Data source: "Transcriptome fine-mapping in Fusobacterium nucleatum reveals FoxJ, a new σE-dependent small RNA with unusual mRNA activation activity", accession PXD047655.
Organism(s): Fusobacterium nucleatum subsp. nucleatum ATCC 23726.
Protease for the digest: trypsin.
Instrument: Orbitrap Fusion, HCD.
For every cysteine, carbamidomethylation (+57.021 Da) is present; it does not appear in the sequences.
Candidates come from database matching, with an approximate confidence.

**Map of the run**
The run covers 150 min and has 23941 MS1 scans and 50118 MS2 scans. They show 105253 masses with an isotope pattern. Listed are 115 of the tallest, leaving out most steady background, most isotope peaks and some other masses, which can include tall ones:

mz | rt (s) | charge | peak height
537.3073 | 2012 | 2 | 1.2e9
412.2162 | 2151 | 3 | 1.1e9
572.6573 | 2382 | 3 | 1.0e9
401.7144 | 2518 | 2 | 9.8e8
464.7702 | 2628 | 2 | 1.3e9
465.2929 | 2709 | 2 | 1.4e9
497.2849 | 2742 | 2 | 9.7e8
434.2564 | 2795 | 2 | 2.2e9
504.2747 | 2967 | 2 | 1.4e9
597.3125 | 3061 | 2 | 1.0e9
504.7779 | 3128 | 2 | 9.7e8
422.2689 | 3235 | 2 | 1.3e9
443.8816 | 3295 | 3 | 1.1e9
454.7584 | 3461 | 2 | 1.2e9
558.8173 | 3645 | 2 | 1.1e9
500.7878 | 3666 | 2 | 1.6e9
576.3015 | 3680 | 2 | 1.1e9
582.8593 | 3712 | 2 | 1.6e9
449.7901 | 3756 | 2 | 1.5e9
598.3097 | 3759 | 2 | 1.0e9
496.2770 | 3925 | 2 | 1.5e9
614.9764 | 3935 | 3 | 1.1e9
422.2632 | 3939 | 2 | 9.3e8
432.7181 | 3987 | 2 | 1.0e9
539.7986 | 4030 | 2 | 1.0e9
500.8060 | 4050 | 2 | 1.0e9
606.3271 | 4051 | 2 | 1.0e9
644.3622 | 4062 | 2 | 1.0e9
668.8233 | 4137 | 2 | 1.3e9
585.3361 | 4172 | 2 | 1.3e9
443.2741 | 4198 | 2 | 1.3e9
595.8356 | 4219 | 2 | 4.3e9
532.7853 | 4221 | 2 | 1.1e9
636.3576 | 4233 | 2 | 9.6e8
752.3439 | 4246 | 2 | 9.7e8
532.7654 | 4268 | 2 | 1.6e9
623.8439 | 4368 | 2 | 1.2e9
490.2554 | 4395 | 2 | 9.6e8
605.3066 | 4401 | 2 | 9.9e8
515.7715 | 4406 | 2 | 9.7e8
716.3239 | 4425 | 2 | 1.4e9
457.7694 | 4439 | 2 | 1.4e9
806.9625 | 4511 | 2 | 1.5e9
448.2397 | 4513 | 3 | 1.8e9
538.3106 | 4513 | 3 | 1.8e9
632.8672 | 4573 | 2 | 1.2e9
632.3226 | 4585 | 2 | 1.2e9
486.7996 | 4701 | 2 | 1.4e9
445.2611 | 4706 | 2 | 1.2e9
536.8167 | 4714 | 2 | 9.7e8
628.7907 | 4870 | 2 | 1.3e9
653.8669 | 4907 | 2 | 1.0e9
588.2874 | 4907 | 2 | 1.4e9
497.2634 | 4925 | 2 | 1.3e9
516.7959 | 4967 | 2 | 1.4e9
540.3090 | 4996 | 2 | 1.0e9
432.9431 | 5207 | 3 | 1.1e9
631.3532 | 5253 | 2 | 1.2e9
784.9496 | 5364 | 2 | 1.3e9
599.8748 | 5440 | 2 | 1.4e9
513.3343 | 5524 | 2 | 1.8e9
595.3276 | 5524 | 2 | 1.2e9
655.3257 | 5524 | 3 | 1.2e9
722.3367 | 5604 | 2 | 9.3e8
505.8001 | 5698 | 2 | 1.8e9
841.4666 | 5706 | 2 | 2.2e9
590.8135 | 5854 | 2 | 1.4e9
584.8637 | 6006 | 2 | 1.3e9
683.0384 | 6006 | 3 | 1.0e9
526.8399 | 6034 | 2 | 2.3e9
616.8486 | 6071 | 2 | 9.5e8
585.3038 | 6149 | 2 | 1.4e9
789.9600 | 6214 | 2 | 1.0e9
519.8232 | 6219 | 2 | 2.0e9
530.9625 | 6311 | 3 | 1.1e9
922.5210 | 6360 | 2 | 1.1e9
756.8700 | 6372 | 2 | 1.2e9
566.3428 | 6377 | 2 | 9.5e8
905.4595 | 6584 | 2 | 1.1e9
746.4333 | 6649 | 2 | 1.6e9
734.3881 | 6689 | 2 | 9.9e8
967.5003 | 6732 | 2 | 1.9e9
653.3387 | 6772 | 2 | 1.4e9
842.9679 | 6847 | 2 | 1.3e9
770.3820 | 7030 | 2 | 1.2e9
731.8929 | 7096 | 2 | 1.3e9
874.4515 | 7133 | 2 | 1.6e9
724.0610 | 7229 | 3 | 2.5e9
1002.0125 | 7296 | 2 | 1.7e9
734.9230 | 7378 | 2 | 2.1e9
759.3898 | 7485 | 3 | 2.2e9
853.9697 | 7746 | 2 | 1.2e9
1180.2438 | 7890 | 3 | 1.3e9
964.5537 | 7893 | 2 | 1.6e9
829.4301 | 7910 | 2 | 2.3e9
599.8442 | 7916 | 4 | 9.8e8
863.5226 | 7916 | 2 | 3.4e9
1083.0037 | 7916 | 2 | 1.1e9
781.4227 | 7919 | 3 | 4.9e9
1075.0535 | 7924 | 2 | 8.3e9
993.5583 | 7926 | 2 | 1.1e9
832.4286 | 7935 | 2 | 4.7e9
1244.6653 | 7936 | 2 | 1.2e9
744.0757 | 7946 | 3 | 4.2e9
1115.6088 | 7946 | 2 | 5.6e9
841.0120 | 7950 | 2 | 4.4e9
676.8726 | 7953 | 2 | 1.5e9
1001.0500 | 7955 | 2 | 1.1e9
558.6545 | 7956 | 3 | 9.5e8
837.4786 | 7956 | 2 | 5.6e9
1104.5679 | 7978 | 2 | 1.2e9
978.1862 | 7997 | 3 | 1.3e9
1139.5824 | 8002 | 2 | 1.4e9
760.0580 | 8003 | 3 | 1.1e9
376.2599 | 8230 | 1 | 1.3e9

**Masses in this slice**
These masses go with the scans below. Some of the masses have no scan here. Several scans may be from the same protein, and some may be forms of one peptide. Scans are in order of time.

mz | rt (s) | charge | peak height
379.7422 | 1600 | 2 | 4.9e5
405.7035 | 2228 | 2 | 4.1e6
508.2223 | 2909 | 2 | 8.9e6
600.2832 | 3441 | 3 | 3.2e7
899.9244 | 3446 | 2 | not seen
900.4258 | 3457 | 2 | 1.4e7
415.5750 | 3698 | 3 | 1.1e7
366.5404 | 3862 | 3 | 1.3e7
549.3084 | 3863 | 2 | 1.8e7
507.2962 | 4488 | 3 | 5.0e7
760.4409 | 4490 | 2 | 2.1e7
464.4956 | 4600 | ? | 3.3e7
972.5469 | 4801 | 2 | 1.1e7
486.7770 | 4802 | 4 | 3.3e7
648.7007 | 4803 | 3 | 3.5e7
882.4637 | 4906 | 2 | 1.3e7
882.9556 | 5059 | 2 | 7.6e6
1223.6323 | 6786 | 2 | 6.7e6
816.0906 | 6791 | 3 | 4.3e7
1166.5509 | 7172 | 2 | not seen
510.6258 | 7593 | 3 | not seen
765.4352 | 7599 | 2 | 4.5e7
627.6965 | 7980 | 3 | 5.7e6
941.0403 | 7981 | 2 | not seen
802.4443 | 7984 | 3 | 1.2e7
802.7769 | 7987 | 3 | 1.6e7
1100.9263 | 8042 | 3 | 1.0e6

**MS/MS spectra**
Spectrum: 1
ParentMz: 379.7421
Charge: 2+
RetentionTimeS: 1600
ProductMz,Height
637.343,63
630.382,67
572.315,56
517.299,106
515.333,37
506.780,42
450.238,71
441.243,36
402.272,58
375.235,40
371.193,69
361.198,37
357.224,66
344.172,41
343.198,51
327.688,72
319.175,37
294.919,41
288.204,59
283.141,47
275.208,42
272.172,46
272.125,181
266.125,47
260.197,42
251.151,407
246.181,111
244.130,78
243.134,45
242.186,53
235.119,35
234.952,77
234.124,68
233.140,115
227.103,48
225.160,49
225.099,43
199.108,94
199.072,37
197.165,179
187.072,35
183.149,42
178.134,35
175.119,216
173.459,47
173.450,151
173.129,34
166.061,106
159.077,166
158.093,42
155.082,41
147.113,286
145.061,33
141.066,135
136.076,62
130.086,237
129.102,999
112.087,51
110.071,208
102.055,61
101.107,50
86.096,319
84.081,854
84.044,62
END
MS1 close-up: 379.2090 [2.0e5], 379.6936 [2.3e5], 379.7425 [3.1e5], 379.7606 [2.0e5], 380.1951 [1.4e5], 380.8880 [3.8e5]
Candidates, best first:
1) KIAGELK [about even]
Peak labels:
y1-H2O+ 129.102
imm(K-NH3) 84.081
imm(L/I) 86.096
y1+ 147.113
y1-NH3+ 130.086
y5+ 517.299
y6+ 630.382
imm(E-H2O) 84.044
imm(E) 102.055
b2+ 242.186
a1+ 101.107
b2-NH3+ 225.160
y2+ 260.197

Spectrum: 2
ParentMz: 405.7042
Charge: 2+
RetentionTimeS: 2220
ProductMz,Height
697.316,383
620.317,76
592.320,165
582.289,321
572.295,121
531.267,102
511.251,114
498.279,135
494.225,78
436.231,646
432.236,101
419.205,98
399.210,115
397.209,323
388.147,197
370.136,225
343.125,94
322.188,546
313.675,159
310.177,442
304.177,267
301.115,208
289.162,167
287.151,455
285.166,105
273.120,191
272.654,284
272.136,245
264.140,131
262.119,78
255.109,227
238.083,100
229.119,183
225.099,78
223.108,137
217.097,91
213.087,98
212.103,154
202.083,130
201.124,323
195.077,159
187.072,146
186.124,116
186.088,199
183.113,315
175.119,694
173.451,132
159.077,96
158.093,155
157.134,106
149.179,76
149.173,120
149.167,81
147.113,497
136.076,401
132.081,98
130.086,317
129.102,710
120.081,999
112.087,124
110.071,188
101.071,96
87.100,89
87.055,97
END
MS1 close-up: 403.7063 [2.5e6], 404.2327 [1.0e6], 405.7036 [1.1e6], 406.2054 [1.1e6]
Candidates, best first:
1) LDANSYK [almost certain]
Peak labels:
y1-H2O+ 129.102
y1+ 147.113
y2+ 310.177
imm(Y) 136.076
y6+ 697.316
a2+ 201.124
y3+ 397.209
y5+ 582.289
y1-NH3+ 130.086
internal-ANS-H2O 255.109
internal-DAN 301.115
internal-DANS 388.147
internal-ANS 273.120
b2+ 229.119
y4+ 511.251
imm(N) 87.055
y4-NH3+ 494.225
Apparently also in the isolation window: RAGYTAVVSHR (3+), giving y1+ 175.119, b3+ 285.166, y3+ 399.210, y4+ 498.279, b6+ 620.317

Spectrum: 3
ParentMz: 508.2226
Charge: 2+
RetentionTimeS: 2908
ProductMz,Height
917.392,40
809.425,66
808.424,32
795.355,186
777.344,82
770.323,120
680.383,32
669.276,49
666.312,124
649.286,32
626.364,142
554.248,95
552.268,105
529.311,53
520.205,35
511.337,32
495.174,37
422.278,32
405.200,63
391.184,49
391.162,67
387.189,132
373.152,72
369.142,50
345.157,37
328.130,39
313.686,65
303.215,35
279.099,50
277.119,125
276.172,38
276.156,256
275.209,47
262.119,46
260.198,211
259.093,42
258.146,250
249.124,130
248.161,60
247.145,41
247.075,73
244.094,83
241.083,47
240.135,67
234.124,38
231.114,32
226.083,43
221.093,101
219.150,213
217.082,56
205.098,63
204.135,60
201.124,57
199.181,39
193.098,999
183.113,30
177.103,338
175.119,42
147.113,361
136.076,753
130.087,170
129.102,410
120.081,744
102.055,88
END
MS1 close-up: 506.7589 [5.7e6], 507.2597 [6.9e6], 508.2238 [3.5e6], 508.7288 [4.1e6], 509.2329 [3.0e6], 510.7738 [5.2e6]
Candidates, best first:
1) GYENFEEK [almost certain]
Peak labels:
a2+ 193.098
imm(Y) 136.076
imm(F) 120.081
y1-H2O+ 129.102
y1+ 147.113
y2+ 276.156
y2-H2O+ 258.146
y6+ 795.355
y1-NH3+ 130.087
y3-H2O+ 387.189
internal-FE-CO 249.124
internal-FE 277.119
y5+ 666.312
y4+ 552.268
b2+ 221.093
imm(E) 102.055
internal-EN 244.094
y6-H2O+ 777.344
internal-ENF-H2O 373.152
internal-ENF 391.162
y3+ 405.200
internal-EE-H2O 241.083
internal-NF 262.119
internal-EN-H2O 226.083
internal-EE 259.093
internal-NF-CO 234.124
internal-ENFE 520.205
y5-NH3+ 649.286
Apparently also in the isolation window: VFTDYDEK (2+), giving b2+ 247.145, y3+ 391.184, y4+ 554.248, y5+ 669.276, y6+ 770.323, y7+ 917.392

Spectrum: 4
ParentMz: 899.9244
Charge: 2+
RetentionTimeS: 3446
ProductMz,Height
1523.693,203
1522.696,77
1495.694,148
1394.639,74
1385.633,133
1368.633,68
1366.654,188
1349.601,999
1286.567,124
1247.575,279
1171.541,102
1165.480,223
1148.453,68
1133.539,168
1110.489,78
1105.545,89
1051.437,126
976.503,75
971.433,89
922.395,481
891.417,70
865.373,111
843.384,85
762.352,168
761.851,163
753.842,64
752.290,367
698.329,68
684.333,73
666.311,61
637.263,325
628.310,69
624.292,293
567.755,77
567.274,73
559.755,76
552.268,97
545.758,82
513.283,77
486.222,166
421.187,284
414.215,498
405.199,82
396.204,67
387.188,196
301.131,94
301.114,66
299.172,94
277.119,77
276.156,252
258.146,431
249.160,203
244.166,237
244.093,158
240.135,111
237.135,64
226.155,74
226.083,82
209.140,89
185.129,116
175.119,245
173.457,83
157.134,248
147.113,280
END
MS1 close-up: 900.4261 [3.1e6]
Relative to scan 3, this peptide measures about 783.40 Da heavier. Shared peaks include that scan's y1+, y2+, y3+, y4+ and y5+.
Candidates, best first:
1) IYHVDRGYENFEEK [almost certain]
Peak labels:
b3+ 414.215
y2-H2O+ 258.146
b10++ 624.292
y1+ 147.113
b10+ 1247.575
y2+ 276.156
b12+ 1523.693
a2+ 249.160
y3-H2O+ 387.188
b12++ 762.352
b9+ 1133.539
y12++ 761.851
internal-EN 244.093
a12+ 1495.694
y11+ 1385.633
y10+ 1286.567
y9+ 1171.541
y4+ 552.268
internal-YH 301.131
a9+ 1105.545
internal-HV-CO 209.140
y13++ 843.384
internal-EN-H2O 226.083
y3+ 405.199
b4+ 513.283
y12+ 1522.696
internal-FE 277.119
b9++ 567.274
precursor-NH3++ 891.417
b5+ 628.310
b3-H2O+ 396.204
b12-NH3++ 753.842
internal-HV 237.135
y5+ 666.311

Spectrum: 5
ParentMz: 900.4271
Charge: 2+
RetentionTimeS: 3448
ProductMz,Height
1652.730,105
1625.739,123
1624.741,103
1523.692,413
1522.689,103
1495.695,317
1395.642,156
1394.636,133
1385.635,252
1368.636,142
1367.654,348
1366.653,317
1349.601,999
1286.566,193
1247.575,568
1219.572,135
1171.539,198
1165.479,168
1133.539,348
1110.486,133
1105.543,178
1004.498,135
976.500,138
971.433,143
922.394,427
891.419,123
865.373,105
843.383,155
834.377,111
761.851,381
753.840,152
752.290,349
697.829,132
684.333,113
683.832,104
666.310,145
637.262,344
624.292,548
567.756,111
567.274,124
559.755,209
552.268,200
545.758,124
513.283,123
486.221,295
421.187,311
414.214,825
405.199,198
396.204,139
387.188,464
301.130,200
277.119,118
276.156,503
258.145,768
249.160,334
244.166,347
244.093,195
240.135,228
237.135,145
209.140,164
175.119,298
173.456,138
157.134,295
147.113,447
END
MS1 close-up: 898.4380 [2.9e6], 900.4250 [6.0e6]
Candidates, best first:
1) IYHVDRGYENFEEK with an M+1 precursor [almost certain]
Peak labels:
b3+ 414.214
y2-H2O+ 258.145
b10+ 1247.575
b10++ 624.292
y2+ 276.156
y3-H2O+ 387.188
y1+ 147.113
b12+ 1523.692
y12++ 761.851
b9+ 1133.539
a2+ 249.160
a12+ 1495.695
y11+ 1385.635
internal-YH 301.130
y4+ 552.268
y9+ 1171.539
y3+ 405.199
internal-EN 244.093
y10+ 1286.566
a9+ 1105.543
internal-HV-CO 209.140
y13++ 843.383
b12-NH3++ 753.840
y5+ 666.310
internal-HV 237.135
b3-H2O+ 396.204
a8+ 976.500
b8+ 1004.498
b11++ 697.829
b9++ 567.274
a13+ isotope 1625.739
b4+ 513.283
precursor-NH3++ 891.419
internal-FE 277.119
y13-H2O++ 834.377
b13+ 1652.730
a13+ 1624.741
y12+ 1522.689

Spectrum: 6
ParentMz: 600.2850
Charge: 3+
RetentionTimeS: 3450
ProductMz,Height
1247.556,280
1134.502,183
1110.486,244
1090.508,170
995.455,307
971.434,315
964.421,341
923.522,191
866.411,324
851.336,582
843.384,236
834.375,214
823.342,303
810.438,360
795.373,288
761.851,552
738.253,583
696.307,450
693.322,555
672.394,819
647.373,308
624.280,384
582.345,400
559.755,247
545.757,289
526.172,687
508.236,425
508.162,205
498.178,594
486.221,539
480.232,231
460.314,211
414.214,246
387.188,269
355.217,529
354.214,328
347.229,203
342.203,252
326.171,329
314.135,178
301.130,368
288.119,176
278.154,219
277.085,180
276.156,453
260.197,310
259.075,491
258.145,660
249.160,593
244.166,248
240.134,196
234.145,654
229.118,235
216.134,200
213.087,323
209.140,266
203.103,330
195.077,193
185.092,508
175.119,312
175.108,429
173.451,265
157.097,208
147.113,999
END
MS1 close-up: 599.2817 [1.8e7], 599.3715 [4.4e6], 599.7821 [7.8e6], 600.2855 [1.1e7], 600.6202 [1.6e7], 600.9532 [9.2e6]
The same neutral mass as scan 4, in a different charge state and at about the same time. Recurring here: scan 4's b3+, y1+, y2+, y12++ and y13++.
Candidates, best first:
1) IYHVDRGYENFEEK [almost certain]
Peak labels:
y1+ 147.113
y2-H2O+ 258.145
a2+ 249.160
y11++ 693.322
y12++ 761.851
y2+ 276.156
y12+++ 508.236
y3++ 203.103
y3-H2O+ 387.188
b3+ 414.214
y13++ 843.384
y13-H2O++ 834.375
Apparently also in the isolation window: TTEAVTDAMMK (2+), giving y2+ 278.154, y4+ 480.232, y6+ 696.307, y7+ 795.373, y8+ 866.411, y9+ 995.455

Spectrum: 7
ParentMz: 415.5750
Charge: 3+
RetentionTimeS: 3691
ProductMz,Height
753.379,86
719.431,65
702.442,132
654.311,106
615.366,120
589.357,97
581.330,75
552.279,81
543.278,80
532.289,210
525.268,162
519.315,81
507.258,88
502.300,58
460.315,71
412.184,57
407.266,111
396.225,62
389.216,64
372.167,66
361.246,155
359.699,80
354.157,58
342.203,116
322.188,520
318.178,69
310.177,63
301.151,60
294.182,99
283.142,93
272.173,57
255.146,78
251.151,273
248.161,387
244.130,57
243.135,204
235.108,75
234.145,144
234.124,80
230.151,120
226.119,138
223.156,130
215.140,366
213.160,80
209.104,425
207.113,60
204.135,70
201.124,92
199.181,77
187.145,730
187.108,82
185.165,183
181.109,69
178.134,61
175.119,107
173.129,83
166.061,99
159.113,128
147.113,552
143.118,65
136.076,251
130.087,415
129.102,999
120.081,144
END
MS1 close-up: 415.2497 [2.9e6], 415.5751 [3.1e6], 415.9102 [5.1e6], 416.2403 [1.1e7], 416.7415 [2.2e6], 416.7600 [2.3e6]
Candidates, best first:
1) IEGDKLEVLTK [almost certain]
Peak labels:
y1-H2O+ 129.102
y1+ 147.113
y1-NH3+ 130.087
y2+ 248.161
a2+ 215.140
b2+ 243.135
b5-H2O+ 525.268
y3+ 361.246
y6+ 702.442
y2-H2O+ 230.151
internal-LEV 342.203
y5+ 589.357
b5+ 543.278
y4+ 460.315
internal-GDK 301.151

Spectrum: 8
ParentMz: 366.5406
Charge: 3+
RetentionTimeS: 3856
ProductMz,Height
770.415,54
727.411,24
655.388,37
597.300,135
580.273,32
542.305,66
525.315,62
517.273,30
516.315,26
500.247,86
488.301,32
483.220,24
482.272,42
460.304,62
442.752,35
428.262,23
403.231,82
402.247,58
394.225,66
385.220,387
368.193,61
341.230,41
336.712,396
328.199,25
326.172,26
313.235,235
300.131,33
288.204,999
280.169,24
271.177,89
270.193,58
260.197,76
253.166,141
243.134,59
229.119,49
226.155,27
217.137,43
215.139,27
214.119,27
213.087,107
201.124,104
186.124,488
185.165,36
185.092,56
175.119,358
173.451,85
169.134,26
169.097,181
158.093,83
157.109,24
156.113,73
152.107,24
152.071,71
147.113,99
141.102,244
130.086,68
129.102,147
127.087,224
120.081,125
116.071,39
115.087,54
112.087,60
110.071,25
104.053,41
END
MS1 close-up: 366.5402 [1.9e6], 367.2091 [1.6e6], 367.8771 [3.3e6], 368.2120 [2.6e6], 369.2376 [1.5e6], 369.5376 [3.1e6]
Candidates, best first:
1) NVPDLRDIR [almost certain]
Peak labels:
y2+ 288.204
a2+ 186.124
y5++ 336.712
y3-H2O+ 385.220
y1+ 175.119
internal-PDLRD 597.300
internal-PD 213.087
internal-DL-CO 201.124
y2-NH3+ 271.177
internal-DLRD 500.247
y1-NH3+ 158.093
y3+ 403.231
y4-NH3+ 542.305
y6++ 394.225
imm(R-NH3) 112.087
y2-H2O+ 270.193
internal-PD-CO 185.092
y6-NH3+ 770.415
internal-DL 229.119
internal-PDLR 482.272
y5-NH3+ 655.388
y7++ 442.752
b2+ 214.119
internal-PDL 326.172
y5-NH3++ 328.199
y1-H2O+ 157.109
y4++ 280.169

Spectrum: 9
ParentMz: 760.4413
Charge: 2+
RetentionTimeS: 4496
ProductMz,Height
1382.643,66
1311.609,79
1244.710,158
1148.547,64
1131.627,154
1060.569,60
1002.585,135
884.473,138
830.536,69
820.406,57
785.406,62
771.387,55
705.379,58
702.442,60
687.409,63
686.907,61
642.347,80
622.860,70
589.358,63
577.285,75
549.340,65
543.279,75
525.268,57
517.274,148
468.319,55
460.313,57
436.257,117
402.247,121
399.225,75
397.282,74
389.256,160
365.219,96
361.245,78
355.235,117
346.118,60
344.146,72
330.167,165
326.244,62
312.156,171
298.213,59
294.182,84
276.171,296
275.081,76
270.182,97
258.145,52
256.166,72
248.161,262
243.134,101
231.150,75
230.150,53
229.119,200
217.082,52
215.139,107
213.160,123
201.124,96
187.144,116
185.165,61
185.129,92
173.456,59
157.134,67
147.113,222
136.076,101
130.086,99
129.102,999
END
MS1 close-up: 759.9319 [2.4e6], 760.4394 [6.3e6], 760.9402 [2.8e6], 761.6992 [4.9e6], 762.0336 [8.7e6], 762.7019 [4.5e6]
Relative to scan 7, the neutral mass is about 275.16 Da heavier. Shared peaks include scan 7's y1+, y2+, y3+, y4+, y5+ and y6+.
Candidates, best first:
1) FKIEGDKLEVLTK [almost certain]
Peak labels:
y1-H2O+ 129.102
b2+ 276.171
y2+ 248.161
y1+ 147.113
b3+ 389.256
y11+ 1244.710
y10+ 1131.627
y9+ 1002.585
y1-NH3+ 130.086
y3+ 361.245
y11++ 622.860
y7+ 830.536
y12++ isotope 687.409
y5+ 589.358
y12++ 686.907
b9+ 1060.569
y6+ 702.442
y4+ 460.313
y2-H2O+ 230.150

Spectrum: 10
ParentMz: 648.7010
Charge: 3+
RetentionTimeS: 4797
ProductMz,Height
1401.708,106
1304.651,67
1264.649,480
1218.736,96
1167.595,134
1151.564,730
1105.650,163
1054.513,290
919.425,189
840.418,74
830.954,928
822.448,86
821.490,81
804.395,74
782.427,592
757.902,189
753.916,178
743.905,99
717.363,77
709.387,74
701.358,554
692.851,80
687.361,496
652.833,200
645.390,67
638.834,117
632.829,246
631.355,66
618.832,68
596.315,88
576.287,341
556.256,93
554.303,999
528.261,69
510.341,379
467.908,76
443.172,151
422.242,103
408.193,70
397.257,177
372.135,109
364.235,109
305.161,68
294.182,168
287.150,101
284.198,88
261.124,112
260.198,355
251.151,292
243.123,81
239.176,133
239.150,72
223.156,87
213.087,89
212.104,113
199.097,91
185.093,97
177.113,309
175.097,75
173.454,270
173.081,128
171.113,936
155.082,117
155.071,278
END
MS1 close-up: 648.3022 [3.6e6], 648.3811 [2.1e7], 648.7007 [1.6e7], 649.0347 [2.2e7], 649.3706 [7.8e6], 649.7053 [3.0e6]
Candidates, best first:
1) VALPGGCAIGARPVDLHLK [almost certain]
Peak labels:
y16+++ 554.303
b2+ 171.113
y16++ 830.954
y15++ 782.427
y4+ 510.341
y2+ 260.198
y14++ 753.916
y3+ 397.257
y10+ 1105.650
internal-PGGCA 443.172
internal-PGG 212.104
internal-LHL 364.235
internal-PGGC 372.135
y11+ 1218.736
internal-PGGCAI 556.256
b3+ 284.198
y16-NH3++ 822.448
y7+ 821.490
y12++ 645.390

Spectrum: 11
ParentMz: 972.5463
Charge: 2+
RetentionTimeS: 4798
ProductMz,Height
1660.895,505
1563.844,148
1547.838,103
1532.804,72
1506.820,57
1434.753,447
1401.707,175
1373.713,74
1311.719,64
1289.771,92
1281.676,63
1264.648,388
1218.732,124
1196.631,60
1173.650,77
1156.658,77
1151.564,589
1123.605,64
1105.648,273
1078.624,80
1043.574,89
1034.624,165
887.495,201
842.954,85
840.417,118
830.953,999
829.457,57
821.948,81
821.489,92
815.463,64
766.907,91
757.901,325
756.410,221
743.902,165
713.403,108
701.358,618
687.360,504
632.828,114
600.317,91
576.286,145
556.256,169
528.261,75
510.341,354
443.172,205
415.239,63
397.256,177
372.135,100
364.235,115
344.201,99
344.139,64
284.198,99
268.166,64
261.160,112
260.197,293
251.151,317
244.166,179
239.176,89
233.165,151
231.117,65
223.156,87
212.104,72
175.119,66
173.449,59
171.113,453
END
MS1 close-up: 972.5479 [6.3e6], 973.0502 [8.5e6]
The same neutral mass as scan 10, in a different charge state and at about the same time. Shared peaks include scan 10's b3+, y2+, y3+, y4+, y7+, y10+, y11+ and y16++.
Candidates, best first:
1) VALPGGCAIGARPVDLHLK [almost certain]
Peak labels:
y16++ 830.953
y16+ 1660.895
b2+ 171.113
b15+ 1434.753
y4+ 510.341
internal-LH 251.151
y2+ 260.197
y10+ 1105.648
internal-PGGCA 443.172
y17++ 887.495
y3+ 397.256
internal-PGGCAI 556.256
y15+ 1563.844
y11+ 1218.732
internal-LHL 364.235
b16+ 1547.838
internal-PGGC 372.135
b3+ 284.198
y12+ 1289.771
y7+ 821.489
internal-LH-CO 223.156
b17++ 842.954
y16-H2O++ 821.948
internal-PGG 212.104
b12+ 1123.605
internal-LPG 268.166
y14+ 1506.820

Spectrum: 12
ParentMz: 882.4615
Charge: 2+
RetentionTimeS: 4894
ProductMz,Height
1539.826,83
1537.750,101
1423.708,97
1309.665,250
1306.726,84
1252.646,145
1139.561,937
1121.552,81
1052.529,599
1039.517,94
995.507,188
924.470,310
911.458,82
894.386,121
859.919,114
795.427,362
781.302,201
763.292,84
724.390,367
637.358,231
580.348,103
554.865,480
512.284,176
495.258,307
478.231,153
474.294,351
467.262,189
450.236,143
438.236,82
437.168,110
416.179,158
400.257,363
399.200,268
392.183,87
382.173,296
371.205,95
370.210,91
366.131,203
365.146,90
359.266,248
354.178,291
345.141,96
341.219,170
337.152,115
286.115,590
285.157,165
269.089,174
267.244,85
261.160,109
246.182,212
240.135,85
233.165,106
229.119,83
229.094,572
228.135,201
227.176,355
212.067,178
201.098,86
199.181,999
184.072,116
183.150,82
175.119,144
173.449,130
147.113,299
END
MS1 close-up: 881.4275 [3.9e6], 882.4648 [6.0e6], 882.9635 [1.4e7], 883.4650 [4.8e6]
Candidates, best first:
1) IINNGLSGAEASYDLVK [almost certain]
Peak labels:
a2+ 199.181
y11+ 1139.561
y10+ 1052.529
internal-NNG 286.115
internal-NN 229.094
y6+ 724.390
y7+ 795.427
b2+ 227.176
y4+ 474.294
y8+ 924.470
b5-NH3+ 495.258
y1+ 147.113
internal-INNG 399.200
y13+ 1309.665
y3+ 359.266
y5+ 637.358
y2+ 246.182
internal-SYD 366.131
internal-IN 228.135
y9+ 995.507
b5+ 512.284
b3+ 341.219
internal-NGL 285.157
y12+ 1252.646
internal-ASYD 437.168
y15+ 1537.750
y14+ 1423.708
internal-SGAE 345.141
internal-YDL 392.183
internal-NN-CO 201.098
internal-DL 229.119
b4-NH3+ 438.236
y11-H2O+ 1121.552

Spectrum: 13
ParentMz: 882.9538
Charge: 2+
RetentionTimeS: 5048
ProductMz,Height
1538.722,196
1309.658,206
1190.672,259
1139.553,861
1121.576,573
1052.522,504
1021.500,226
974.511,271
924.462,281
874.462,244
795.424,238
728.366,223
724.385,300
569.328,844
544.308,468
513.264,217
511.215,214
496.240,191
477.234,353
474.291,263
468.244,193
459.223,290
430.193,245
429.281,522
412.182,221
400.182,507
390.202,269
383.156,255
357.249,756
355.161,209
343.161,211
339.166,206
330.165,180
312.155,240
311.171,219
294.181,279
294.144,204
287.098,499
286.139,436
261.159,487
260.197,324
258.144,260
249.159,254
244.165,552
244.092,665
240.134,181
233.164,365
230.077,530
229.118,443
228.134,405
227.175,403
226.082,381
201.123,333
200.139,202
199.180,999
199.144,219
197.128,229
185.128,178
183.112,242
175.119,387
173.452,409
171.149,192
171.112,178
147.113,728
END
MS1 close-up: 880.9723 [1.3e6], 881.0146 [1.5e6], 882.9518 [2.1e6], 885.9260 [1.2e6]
Relative to scan 12, the neutral mass is about 0.98 Da heavier. Shared peaks include that scan's y1+, y4+, y6+, y7+, y8+, y10+, y11+ and y13+. Shifted by that mass: scan 12's b5+ to 513.264, y15+ to 1538.722.
Candidates, best first:
1) IINN(deam)GLSGAEASYDLVK [about even]
2) IIN(deam)NGLSGAEASYDLVK [about even]
Positional isomers that this scan does not fully resolve.
Peak labels, assuming the first:
a2+ 199.180
y11+ 1139.553
y1+ 147.113
internal-INN(deam)G 400.182
y10+ 1052.522
internal-NN(deam)G 287.098
internal-N(deam)GL 286.139
b2+ 227.175
y6+ 724.385
y8+ 924.462
y4+ 474.291
internal-GLS 258.144
y7+ 795.424
b5+ 513.264
internal-INN(deam) 343.161
y13+ 1309.658
y15+ 1538.722
b5-NH3+ 496.240
internal-GLS-H2O 240.134

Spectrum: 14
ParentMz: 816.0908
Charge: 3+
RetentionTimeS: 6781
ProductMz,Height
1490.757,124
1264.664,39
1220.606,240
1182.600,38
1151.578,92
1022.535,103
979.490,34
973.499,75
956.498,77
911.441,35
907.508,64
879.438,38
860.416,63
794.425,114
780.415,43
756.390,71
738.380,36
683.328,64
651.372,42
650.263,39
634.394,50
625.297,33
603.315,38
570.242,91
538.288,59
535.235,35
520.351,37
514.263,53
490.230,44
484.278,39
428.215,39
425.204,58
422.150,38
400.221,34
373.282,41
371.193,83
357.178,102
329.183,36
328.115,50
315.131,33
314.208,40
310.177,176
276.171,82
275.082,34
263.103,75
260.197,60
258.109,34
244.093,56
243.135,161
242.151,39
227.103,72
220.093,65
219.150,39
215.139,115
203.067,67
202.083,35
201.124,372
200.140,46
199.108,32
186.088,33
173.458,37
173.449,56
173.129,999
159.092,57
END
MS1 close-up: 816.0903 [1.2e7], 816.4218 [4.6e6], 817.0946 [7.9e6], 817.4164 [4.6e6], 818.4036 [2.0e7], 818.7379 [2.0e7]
Candidates, best first:
1) TVLENAAKEPEIEDLCNFLIK [almost certain]
Peak labels:
a2+ 173.129
b2+ 201.124
internal-LE 243.135
y12+ 1490.757
internal-LE-CO 215.139
y6+ 794.425
y8+ 1022.535
internal-LEN 357.178
y9+ 1151.578
b9+ 956.498
internal-EP 227.103
y7+ 907.508
y2+ 260.197
internal-EN 244.093
y5+ 634.394
internal-AK 200.140
y3+ 373.282
b3+ 314.208
internal-LENA 428.215
y10+ 1264.664
internal-CNF 422.150
b11+ 1182.600
y4+ 520.351
internal-AKE 329.183
internal-LCNF 535.235
internal-CN 275.082
internal-AAKE 400.221
internal-NA 186.088
internal-ENA 315.131
internal-EP-CO 199.108

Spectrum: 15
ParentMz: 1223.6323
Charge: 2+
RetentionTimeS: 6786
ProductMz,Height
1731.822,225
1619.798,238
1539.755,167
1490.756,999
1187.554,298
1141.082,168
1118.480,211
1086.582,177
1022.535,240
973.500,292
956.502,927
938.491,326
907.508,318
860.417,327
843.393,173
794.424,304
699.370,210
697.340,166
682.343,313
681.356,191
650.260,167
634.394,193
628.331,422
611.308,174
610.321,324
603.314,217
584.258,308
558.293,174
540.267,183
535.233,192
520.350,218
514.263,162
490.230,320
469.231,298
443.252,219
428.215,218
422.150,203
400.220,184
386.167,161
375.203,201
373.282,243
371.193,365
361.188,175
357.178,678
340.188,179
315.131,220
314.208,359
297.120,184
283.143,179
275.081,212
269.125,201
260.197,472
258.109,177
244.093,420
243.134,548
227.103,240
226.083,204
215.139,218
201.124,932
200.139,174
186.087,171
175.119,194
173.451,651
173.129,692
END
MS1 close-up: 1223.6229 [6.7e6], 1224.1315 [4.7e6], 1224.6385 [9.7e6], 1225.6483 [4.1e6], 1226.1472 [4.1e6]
The same neutral mass as scan 14, at another charge and at about the same time. Shared peaks include that scan's y2+, y3+, y4+, y5+, y6+, y7+, y8+ and y12+.
Candidates, best first:
1) TVLENAAKEPEIEDLCNFLIK [almost certain]
Peak labels:
y12+ 1490.756
b2+ 201.124
b9+ 956.502
a2+ 173.129
internal-LEN 357.178
internal-LE 243.134
y2+ 260.197
b6+ 628.331
internal-EN 244.093
b3+ 314.208
b9-H2O+ 938.491
b6-H2O+ 610.321
y7+ 907.508
b7-NH3+ 682.343
internal-PEIED 584.258
y6+ 794.424
internal-EPEI 469.231
y3+ 373.282
y8+ 1022.535
internal-EP 227.103
y13+ 1619.798
internal-ENA 315.131
b4+ 443.252
internal-LE-CO 215.139
y4+ 520.350
internal-LENA 428.215
internal-CN 275.081
b7+ 699.370
internal-EN-H2O 226.083
internal-CNF 422.150
internal-NFL 375.203
y5+ 634.394
internal-LCNF 535.233
b7-H2O+ 681.356
internal-AAKE 400.220
internal-ENA-H2O 297.120
b5-NH3+ 540.267
internal-PEI 340.188
b6-NH3+ 611.308
internal-AK 200.139
internal-NA 186.087
b14+ 1539.755
internal-PEIEDL 697.340
internal-ENAA 386.167

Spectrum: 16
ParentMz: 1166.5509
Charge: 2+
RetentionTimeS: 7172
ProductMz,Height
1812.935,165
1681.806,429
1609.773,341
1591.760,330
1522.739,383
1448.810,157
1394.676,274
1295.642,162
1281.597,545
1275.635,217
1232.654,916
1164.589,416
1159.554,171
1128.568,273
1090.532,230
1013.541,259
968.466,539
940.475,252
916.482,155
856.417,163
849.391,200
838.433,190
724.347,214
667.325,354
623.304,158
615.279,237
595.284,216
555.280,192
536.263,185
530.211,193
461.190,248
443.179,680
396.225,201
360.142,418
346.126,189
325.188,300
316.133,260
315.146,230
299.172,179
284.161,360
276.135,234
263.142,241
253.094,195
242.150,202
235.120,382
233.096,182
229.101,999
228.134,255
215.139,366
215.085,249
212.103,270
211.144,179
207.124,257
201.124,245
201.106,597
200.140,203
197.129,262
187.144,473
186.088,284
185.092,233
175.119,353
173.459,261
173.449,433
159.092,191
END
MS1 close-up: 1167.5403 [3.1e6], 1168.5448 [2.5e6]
Candidates, best first:
1) VTTMPHPGFPTDLQSPMMTLM [highly likely]
Peak labels:
b12+ 1281.597
b9+ 968.466
b14+ 1522.739
b3-H2O+ 284.161
b6+ 667.325
b15+ 1609.773
b15-H2O+ 1591.760
b13+ 1394.676
a9+ 940.475
b2+ 201.124
y2+ 263.142

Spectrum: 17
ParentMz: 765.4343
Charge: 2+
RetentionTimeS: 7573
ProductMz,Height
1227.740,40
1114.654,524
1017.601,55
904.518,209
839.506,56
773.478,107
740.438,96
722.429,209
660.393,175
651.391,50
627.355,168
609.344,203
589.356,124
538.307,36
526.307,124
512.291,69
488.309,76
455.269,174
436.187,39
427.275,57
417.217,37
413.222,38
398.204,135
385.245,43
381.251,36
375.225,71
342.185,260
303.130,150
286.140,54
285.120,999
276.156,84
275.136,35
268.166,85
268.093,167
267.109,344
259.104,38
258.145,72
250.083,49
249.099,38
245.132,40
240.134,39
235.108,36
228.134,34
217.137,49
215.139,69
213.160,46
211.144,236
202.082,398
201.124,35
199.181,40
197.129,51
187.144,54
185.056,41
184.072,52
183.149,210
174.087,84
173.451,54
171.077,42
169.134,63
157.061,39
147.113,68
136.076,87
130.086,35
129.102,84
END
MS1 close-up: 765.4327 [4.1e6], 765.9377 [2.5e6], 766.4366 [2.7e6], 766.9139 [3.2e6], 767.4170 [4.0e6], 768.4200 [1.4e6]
Candidates, best first:
1) NSTLPIMIATLVEK [almost certain]
Peak labels:
b3-H2O+ 285.120
y10+ 1114.654
b2+ 202.082
internal-PIM 342.185
internal-LP 211.144
internal-LP-CO 183.149
y8+ 904.518
y6+ 660.393
internal-LPIM 455.269
internal-PIMIAT 627.355
b3+ 303.130
b4-H2O+ 398.204
internal-PIMIA 526.307
y5+ 589.356
y7+ 773.478
y1-H2O+ 129.102
a2+ 174.087
y2+ 276.156
y4+ 488.309
y2-H2O+ 258.145
y3+ 375.225
internal-TL 215.139
y1+ 147.113
y9+ 1017.601
internal-TL-CO 187.144
b2-H2O+ 184.072
internal-TL-H2O 197.129
internal-IM-CO 217.137
internal-LV 213.160
internal-ATLV 385.245
b2-NH3+ 185.056
y11+ 1227.740
internal-IM 245.132
internal-MIAT 417.217
a3+ 275.136
y1-NH3+ 130.086

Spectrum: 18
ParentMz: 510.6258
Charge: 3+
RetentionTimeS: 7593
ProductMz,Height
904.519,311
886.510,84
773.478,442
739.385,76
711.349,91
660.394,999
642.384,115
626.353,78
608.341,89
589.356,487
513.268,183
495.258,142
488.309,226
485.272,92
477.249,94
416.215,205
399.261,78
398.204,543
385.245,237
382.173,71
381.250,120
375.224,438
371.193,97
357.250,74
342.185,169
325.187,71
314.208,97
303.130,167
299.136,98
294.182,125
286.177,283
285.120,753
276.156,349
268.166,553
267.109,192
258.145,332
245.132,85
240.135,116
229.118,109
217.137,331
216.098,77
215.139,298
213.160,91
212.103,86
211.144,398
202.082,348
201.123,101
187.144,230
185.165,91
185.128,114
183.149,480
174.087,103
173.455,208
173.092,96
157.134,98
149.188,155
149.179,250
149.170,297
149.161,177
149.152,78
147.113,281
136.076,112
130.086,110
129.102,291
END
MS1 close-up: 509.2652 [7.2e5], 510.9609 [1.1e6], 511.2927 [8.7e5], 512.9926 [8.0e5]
The same neutral mass as scan 17, at another charge and at about the same time. Shared peaks include that scan's y1+, y2+, y3+, y4+, y5+, y6+, y7+ and y8+.
Candidates, best first:
1) NSTLPIMIATLVEK [almost certain]
Peak labels:
y6+ 660.394
b3-H2O+ 285.120
b4-H2O+ 398.204
y5+ 589.356
internal-LP-CO 183.149
y7+ 773.478
y3+ 375.224
internal-LP 211.144
y2+ 276.156
b2+ 202.082
y2-H2O+ 258.145
internal-IM-CO 217.137
y8+ 904.519
internal-TL 215.139
y1-H2O+ 129.102
y5-H2O++ 286.177
y1+ 147.113
internal-ATLV 385.245
internal-TL-CO 187.144
y4+ 488.309
b4+ 416.215
b5+ 513.268
internal-PIM 342.185
b3+ 303.130
b5-H2O+ 495.258
y6-H2O+ 642.384
internal-IA 185.128
y1-NH3+ 130.086
internal-VE 229.118
a2+ 174.087
internal-VE-CO 201.123
internal-IA-CO 157.134
internal-TLV 314.208
internal-AT 173.092
a5+ 485.272
internal-LV 213.160
internal-LV-CO 185.165
b6-H2O+ 608.341
internal-IM 245.132
y8-H2O+ 886.510
internal-IATL 399.261
b6+ 626.353
b7-H2O+ 739.385

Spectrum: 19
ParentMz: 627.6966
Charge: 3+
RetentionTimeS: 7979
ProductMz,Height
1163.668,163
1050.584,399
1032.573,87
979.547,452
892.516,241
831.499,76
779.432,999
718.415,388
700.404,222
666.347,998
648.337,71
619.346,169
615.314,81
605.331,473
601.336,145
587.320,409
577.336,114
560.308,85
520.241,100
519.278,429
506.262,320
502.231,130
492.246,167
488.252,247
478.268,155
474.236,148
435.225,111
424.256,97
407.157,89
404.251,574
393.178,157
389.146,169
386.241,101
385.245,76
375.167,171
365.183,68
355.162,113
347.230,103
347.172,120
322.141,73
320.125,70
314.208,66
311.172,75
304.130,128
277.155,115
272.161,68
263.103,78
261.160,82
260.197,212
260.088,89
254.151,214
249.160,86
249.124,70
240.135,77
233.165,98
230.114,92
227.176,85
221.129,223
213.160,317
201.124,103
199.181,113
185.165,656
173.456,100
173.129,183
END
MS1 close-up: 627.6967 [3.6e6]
Candidates, best first:
1) IVAGTYIIASILFDGSIK [almost certain]
Peak labels:
y7+ 779.432
y6+ 666.347
a2+ 185.165
y4+ 404.251
b6+ 605.331
y9+ 979.547
y5+ 519.278
b6-H2O+ 587.320
y10+ 1050.584
b7+ 718.415
b2+ 213.160
y8+ 892.516
b7-H2O+ 700.404
internal-IAS-H2O 254.151
y2+ 260.197
internal-SI-CO 173.129
y11+ 1163.668
internal-AGTY 393.178
internal-GTY-H2O 304.130
internal-YI 277.155
a6+ 577.336
internal-II-CO 199.181
internal-GTYI 435.225
internal-SI 201.124
y3+ 347.230
y4-H2O+ 386.241
internal-LF-CO 233.165
b5-H2O+ 424.256
internal-AGT 230.114
internal-DGS 260.088
internal-FDGS 407.157
y10-H2O+ 1032.573
internal-YI-CO 249.160
internal-II 227.176
internal-LF 261.160
internal-FD 263.103
b8+ 831.499
internal-IIAS 385.245
internal-GTY 322.141
y6-H2O+ 648.337
internal-FDG 320.125
internal-IAS 272.161
internal-SIL 314.208

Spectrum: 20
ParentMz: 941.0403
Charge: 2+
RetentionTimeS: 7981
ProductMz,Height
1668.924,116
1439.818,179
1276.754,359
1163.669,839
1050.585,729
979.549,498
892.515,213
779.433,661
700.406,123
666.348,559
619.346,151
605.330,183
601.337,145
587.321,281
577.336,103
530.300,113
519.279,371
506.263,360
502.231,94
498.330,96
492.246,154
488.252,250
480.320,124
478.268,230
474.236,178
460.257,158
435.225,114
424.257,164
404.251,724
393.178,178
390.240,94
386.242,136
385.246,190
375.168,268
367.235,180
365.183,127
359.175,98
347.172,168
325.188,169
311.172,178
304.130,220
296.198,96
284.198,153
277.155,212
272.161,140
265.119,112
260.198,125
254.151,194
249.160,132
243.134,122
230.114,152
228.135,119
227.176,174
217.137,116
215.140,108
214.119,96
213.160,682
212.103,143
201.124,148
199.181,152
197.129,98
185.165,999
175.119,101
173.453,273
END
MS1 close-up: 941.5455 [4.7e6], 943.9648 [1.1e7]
The same neutral mass as scan 19, at another charge and at about the same time. The peaks in common include scan 19's y4+, y5+, y6+, y7+, y8+, y9+, y10+ and y11+.
Candidates, best first:
1) IVAGTYIIASILFDGSIK [almost certain]
Peak labels:
a2+ 185.165
y11+ 1163.669
y10+ 1050.585
y4+ 404.251
b2+ 213.160
y7+ 779.433
y6+ 666.348
y9+ 979.549
y5+ 519.279
y12+ 1276.754
b6-H2O+ 587.321
y8+ 892.515
internal-YI 277.155
internal-IAS-H2O 254.151
internal-IIAS 385.246
b6+ 605.330
y13+ 1439.818
internal-AGTY 393.178
internal-II 227.176
b5-H2O+ 424.257
b3+ 284.198
internal-II-CO 199.181
internal-AGT 230.114
internal-SI 201.124
internal-AGT-H2O 212.103
internal-IAS 272.161
y4-H2O+ 386.242
internal-YI-CO 249.160
y2+ 260.198
b7-H2O+ 700.406
internal-VAG 228.135
y16+ 1668.924
internal-GTYI 435.225
internal-TY 265.119
a6+ 577.336
internal-YII 390.240

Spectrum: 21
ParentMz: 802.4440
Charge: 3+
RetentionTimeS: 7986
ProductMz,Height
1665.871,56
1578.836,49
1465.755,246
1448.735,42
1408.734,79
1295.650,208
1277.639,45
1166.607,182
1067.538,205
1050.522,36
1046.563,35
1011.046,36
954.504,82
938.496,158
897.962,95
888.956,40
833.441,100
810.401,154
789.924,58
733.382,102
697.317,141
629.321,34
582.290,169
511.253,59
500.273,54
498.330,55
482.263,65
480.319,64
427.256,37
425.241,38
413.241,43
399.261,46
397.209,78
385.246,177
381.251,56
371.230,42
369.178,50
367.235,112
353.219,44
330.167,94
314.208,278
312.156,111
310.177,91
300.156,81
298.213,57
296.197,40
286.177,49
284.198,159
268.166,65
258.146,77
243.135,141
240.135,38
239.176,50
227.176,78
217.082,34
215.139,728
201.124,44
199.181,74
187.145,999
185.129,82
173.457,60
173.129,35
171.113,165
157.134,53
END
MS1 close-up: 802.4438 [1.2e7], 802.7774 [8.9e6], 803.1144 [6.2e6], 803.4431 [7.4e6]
Relative to scan 2, the neutral mass is about 1594.92 Da heavier. Recurring here: that scan's y2+, y3+, y4+, y5+ and y6+.
Candidates, best first:
1) TLVALLESLGLEVEKLDANSYK [almost certain]
Peak labels:
a2+ 187.145
b2+ 215.139
b3+ 314.208
y13+ 1465.755
y11+ 1295.650
y9+ 1067.538
y10+ 1166.607
b4+ 385.246
y5+ 582.290
internal-VA 171.113
internal-LVA 284.198
y8+ 938.496
y7+ 810.401
internal-LE 243.135
y6+ 697.317
b4-H2O+ 367.235
internal-LES-H2O 312.156
y13++ 733.382
y15++ 833.441
y16++ 897.962
internal-LES 330.167
y2+ 310.177
internal-AL 185.129
y17++ 954.504
internal-GLE 300.156
y12+ 1408.734
y3+ 397.209
internal-LL 227.176
internal-EK 258.146
internal-LL-CO 199.181
b5-H2O+ 480.319
y4+ 511.253
y14++ 789.924
internal-ALL 298.213
y15+ 1665.871
b5+ 498.330
internal-AL-CO 157.134
y14+ 1578.836
y11-H2O+ 1277.639
internal-SL 201.124
internal-EKL-H2O 353.219
internal-LGLE 413.241
internal-EKL 371.230
y13-NH3+ 1448.735
y16-H2O++ 888.956
b3-H2O+ 296.197
internal-EK-H2O 240.135
internal-ALLE 427.256
y18++ 1011.046
y9-NH3+ 1050.522
internal-SL-CO 173.129
y19++ 1046.563
internal-ES 217.082

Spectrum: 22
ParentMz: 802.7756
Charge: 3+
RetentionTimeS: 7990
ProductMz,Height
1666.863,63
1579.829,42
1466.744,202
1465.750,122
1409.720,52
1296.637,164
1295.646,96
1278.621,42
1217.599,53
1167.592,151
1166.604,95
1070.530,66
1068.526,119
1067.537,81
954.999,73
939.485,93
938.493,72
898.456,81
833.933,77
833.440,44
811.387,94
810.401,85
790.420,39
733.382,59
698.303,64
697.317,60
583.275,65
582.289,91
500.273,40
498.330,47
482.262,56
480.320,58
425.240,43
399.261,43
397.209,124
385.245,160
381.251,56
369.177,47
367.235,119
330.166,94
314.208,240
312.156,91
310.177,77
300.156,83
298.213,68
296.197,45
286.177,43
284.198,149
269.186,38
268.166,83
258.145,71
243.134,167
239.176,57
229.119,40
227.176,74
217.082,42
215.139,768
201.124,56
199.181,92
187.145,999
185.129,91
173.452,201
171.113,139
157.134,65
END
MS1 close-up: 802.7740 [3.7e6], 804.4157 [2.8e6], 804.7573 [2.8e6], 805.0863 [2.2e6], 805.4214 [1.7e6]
Compared with scan 21, the neutral mass is about 0.99 Da heavier. Recurring here: that scan's b2+, b3+, b4+, b5+, y2+ and y3+. Moved by the same mass: that scan's y5+ to 583.275, y6+ to 698.303, y7+ to 811.387, y8+ to 939.485, y9+ to 1068.526.
Candidates, best first:
1) TLVALLESLGLEVEKLDAN(deam)SYK [highly likely]
Peak labels:
a2+ 187.145
b2+ 215.139
b3+ 314.208
y13+ 1466.744
internal-LE 243.134
y11+ 1296.637
b4+ 385.245
y10+ 1167.592
internal-LVA 284.198
internal-VA 171.113
y3+ 397.209
b4-H2O+ 367.235
y9+ 1068.526
y7+ 811.387
internal-LES 330.166
y8+ 939.485
internal-LL-CO 199.181
internal-LES-H2O 312.156
internal-AL 185.129
internal-GLE 300.156
y16++ 898.456
y15++ 833.933
y2+ 310.177
internal-LL 227.176
y17++ 954.999
internal-EK 258.145
internal-ALL 298.213
internal-AL-CO 157.134
y5+ 583.275
y6+ 698.303
y15+ 1666.863
b5-H2O+ 480.320
internal-SL 201.124
y12+ 1409.720
b5+ 498.330
b3-H2O+ 296.197
y14+ 1579.829
internal-ES 217.082
y11-H2O+ 1278.621
internal-EV 229.119
y14++ 790.420

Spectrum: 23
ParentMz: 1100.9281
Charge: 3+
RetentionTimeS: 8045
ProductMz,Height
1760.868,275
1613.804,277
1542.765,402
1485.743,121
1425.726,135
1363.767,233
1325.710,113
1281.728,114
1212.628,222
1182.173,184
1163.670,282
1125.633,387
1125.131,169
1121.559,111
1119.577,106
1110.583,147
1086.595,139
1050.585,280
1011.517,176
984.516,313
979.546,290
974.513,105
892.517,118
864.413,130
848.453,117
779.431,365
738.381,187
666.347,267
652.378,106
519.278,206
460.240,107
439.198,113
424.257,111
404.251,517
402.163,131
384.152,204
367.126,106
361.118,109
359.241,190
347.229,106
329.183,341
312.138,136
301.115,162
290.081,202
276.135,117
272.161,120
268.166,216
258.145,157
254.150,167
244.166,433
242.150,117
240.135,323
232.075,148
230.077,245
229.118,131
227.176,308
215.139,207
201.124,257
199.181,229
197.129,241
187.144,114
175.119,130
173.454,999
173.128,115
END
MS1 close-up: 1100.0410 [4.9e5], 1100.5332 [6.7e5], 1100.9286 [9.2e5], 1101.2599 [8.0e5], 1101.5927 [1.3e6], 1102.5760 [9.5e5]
Candidates, best first:
1) LTACEYSIIPDRIVAGTYIIASILFDGSIK with an M+1 precursor [highly likely]
Peak labels:
y4+ 404.251
y21++ isotope 1125.633
y7+ 779.431
internal-VAGT 329.183
internal-GSI-H2O 240.135
y9+ 979.546
y11+ 1163.670
y10+ 1050.585
y6+ 666.347
b2-H2O+ 197.129
b3-H2O+ 268.166
b2+ 215.139
y5+ 519.278
y21++ 1125.131
internal-IAS-H2O 254.150
internal-GSI 258.145
internal-IAS 272.161
y8+ 892.517
y24++ 1281.728
a2+ 187.144
internal-ACE 361.118
internal-PDRIVA 652.378
y3+ 347.229

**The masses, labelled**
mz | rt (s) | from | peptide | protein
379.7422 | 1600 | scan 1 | KIAGELK (uncertain) | murA, if the peptide is right
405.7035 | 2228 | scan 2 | LDANSYK | murA
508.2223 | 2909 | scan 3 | GYENFEEK | murA
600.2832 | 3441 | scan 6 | IYHVDRGYENFEEK | murA
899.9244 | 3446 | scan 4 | IYHVDRGYENFEEK | murA
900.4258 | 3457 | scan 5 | IYHVDRGYENFEEK with an M+1 precursor | murA
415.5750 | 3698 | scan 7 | IEGDKLEVLTK | murA
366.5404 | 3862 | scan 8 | NVPDLRDIR | murA
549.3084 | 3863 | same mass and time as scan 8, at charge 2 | NVPDLRDIR | murA
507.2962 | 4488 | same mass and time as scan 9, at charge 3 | FKIEGDKLEVLTK | murA
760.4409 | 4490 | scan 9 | FKIEGDKLEVLTK | murA
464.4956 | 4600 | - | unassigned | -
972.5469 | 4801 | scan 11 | VALPGGCAIGARPVDLHLK | murA
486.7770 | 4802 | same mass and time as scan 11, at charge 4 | VALPGGCAIGARPVDLHLK | murA
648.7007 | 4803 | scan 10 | VALPGGCAIGARPVDLHLK | murA
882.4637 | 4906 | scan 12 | IINNGLSGAEASYDLVK | murA
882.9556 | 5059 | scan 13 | IINN(deam)GLSGAEASYDLVK (site uncertain) | murA
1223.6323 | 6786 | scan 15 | TVLENAAKEPEIEDLCNFLIK | murA
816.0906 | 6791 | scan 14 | TVLENAAKEPEIEDLCNFLIK | murA
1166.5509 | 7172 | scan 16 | VTTMPHPGFPTDLQSPMMTLM | murA
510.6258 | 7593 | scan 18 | NSTLPIMIATLVEK | murA
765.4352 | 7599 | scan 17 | NSTLPIMIATLVEK | murA
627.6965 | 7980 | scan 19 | IVAGTYIIASILFDGSIK | murA
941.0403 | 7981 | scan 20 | IVAGTYIIASILFDGSIK | murA
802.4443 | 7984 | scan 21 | TLVALLESLGLEVEKLDANSYK | murA
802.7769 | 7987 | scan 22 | TLVALLESLGLEVEKLDAN(deam)SYK | murA
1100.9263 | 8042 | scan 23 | LTACEYSIIPDRIVAGTYIIASILFDGSIK with an M+1 precursor | a variant or close relative of murA

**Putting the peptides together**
- Scans 2, 3, 4, 5, 6, 7, 8, 9, 10, 11, 12, 13, 14, 15, 16, 17, 18, 19, 20, 21, 22 and 23: 14 peptides of UDP-N-acetylglucosamine 1-carboxyvinyltransferase (murA, Q8RIQ1) or of its close relatives. Scan 1 may belong here too.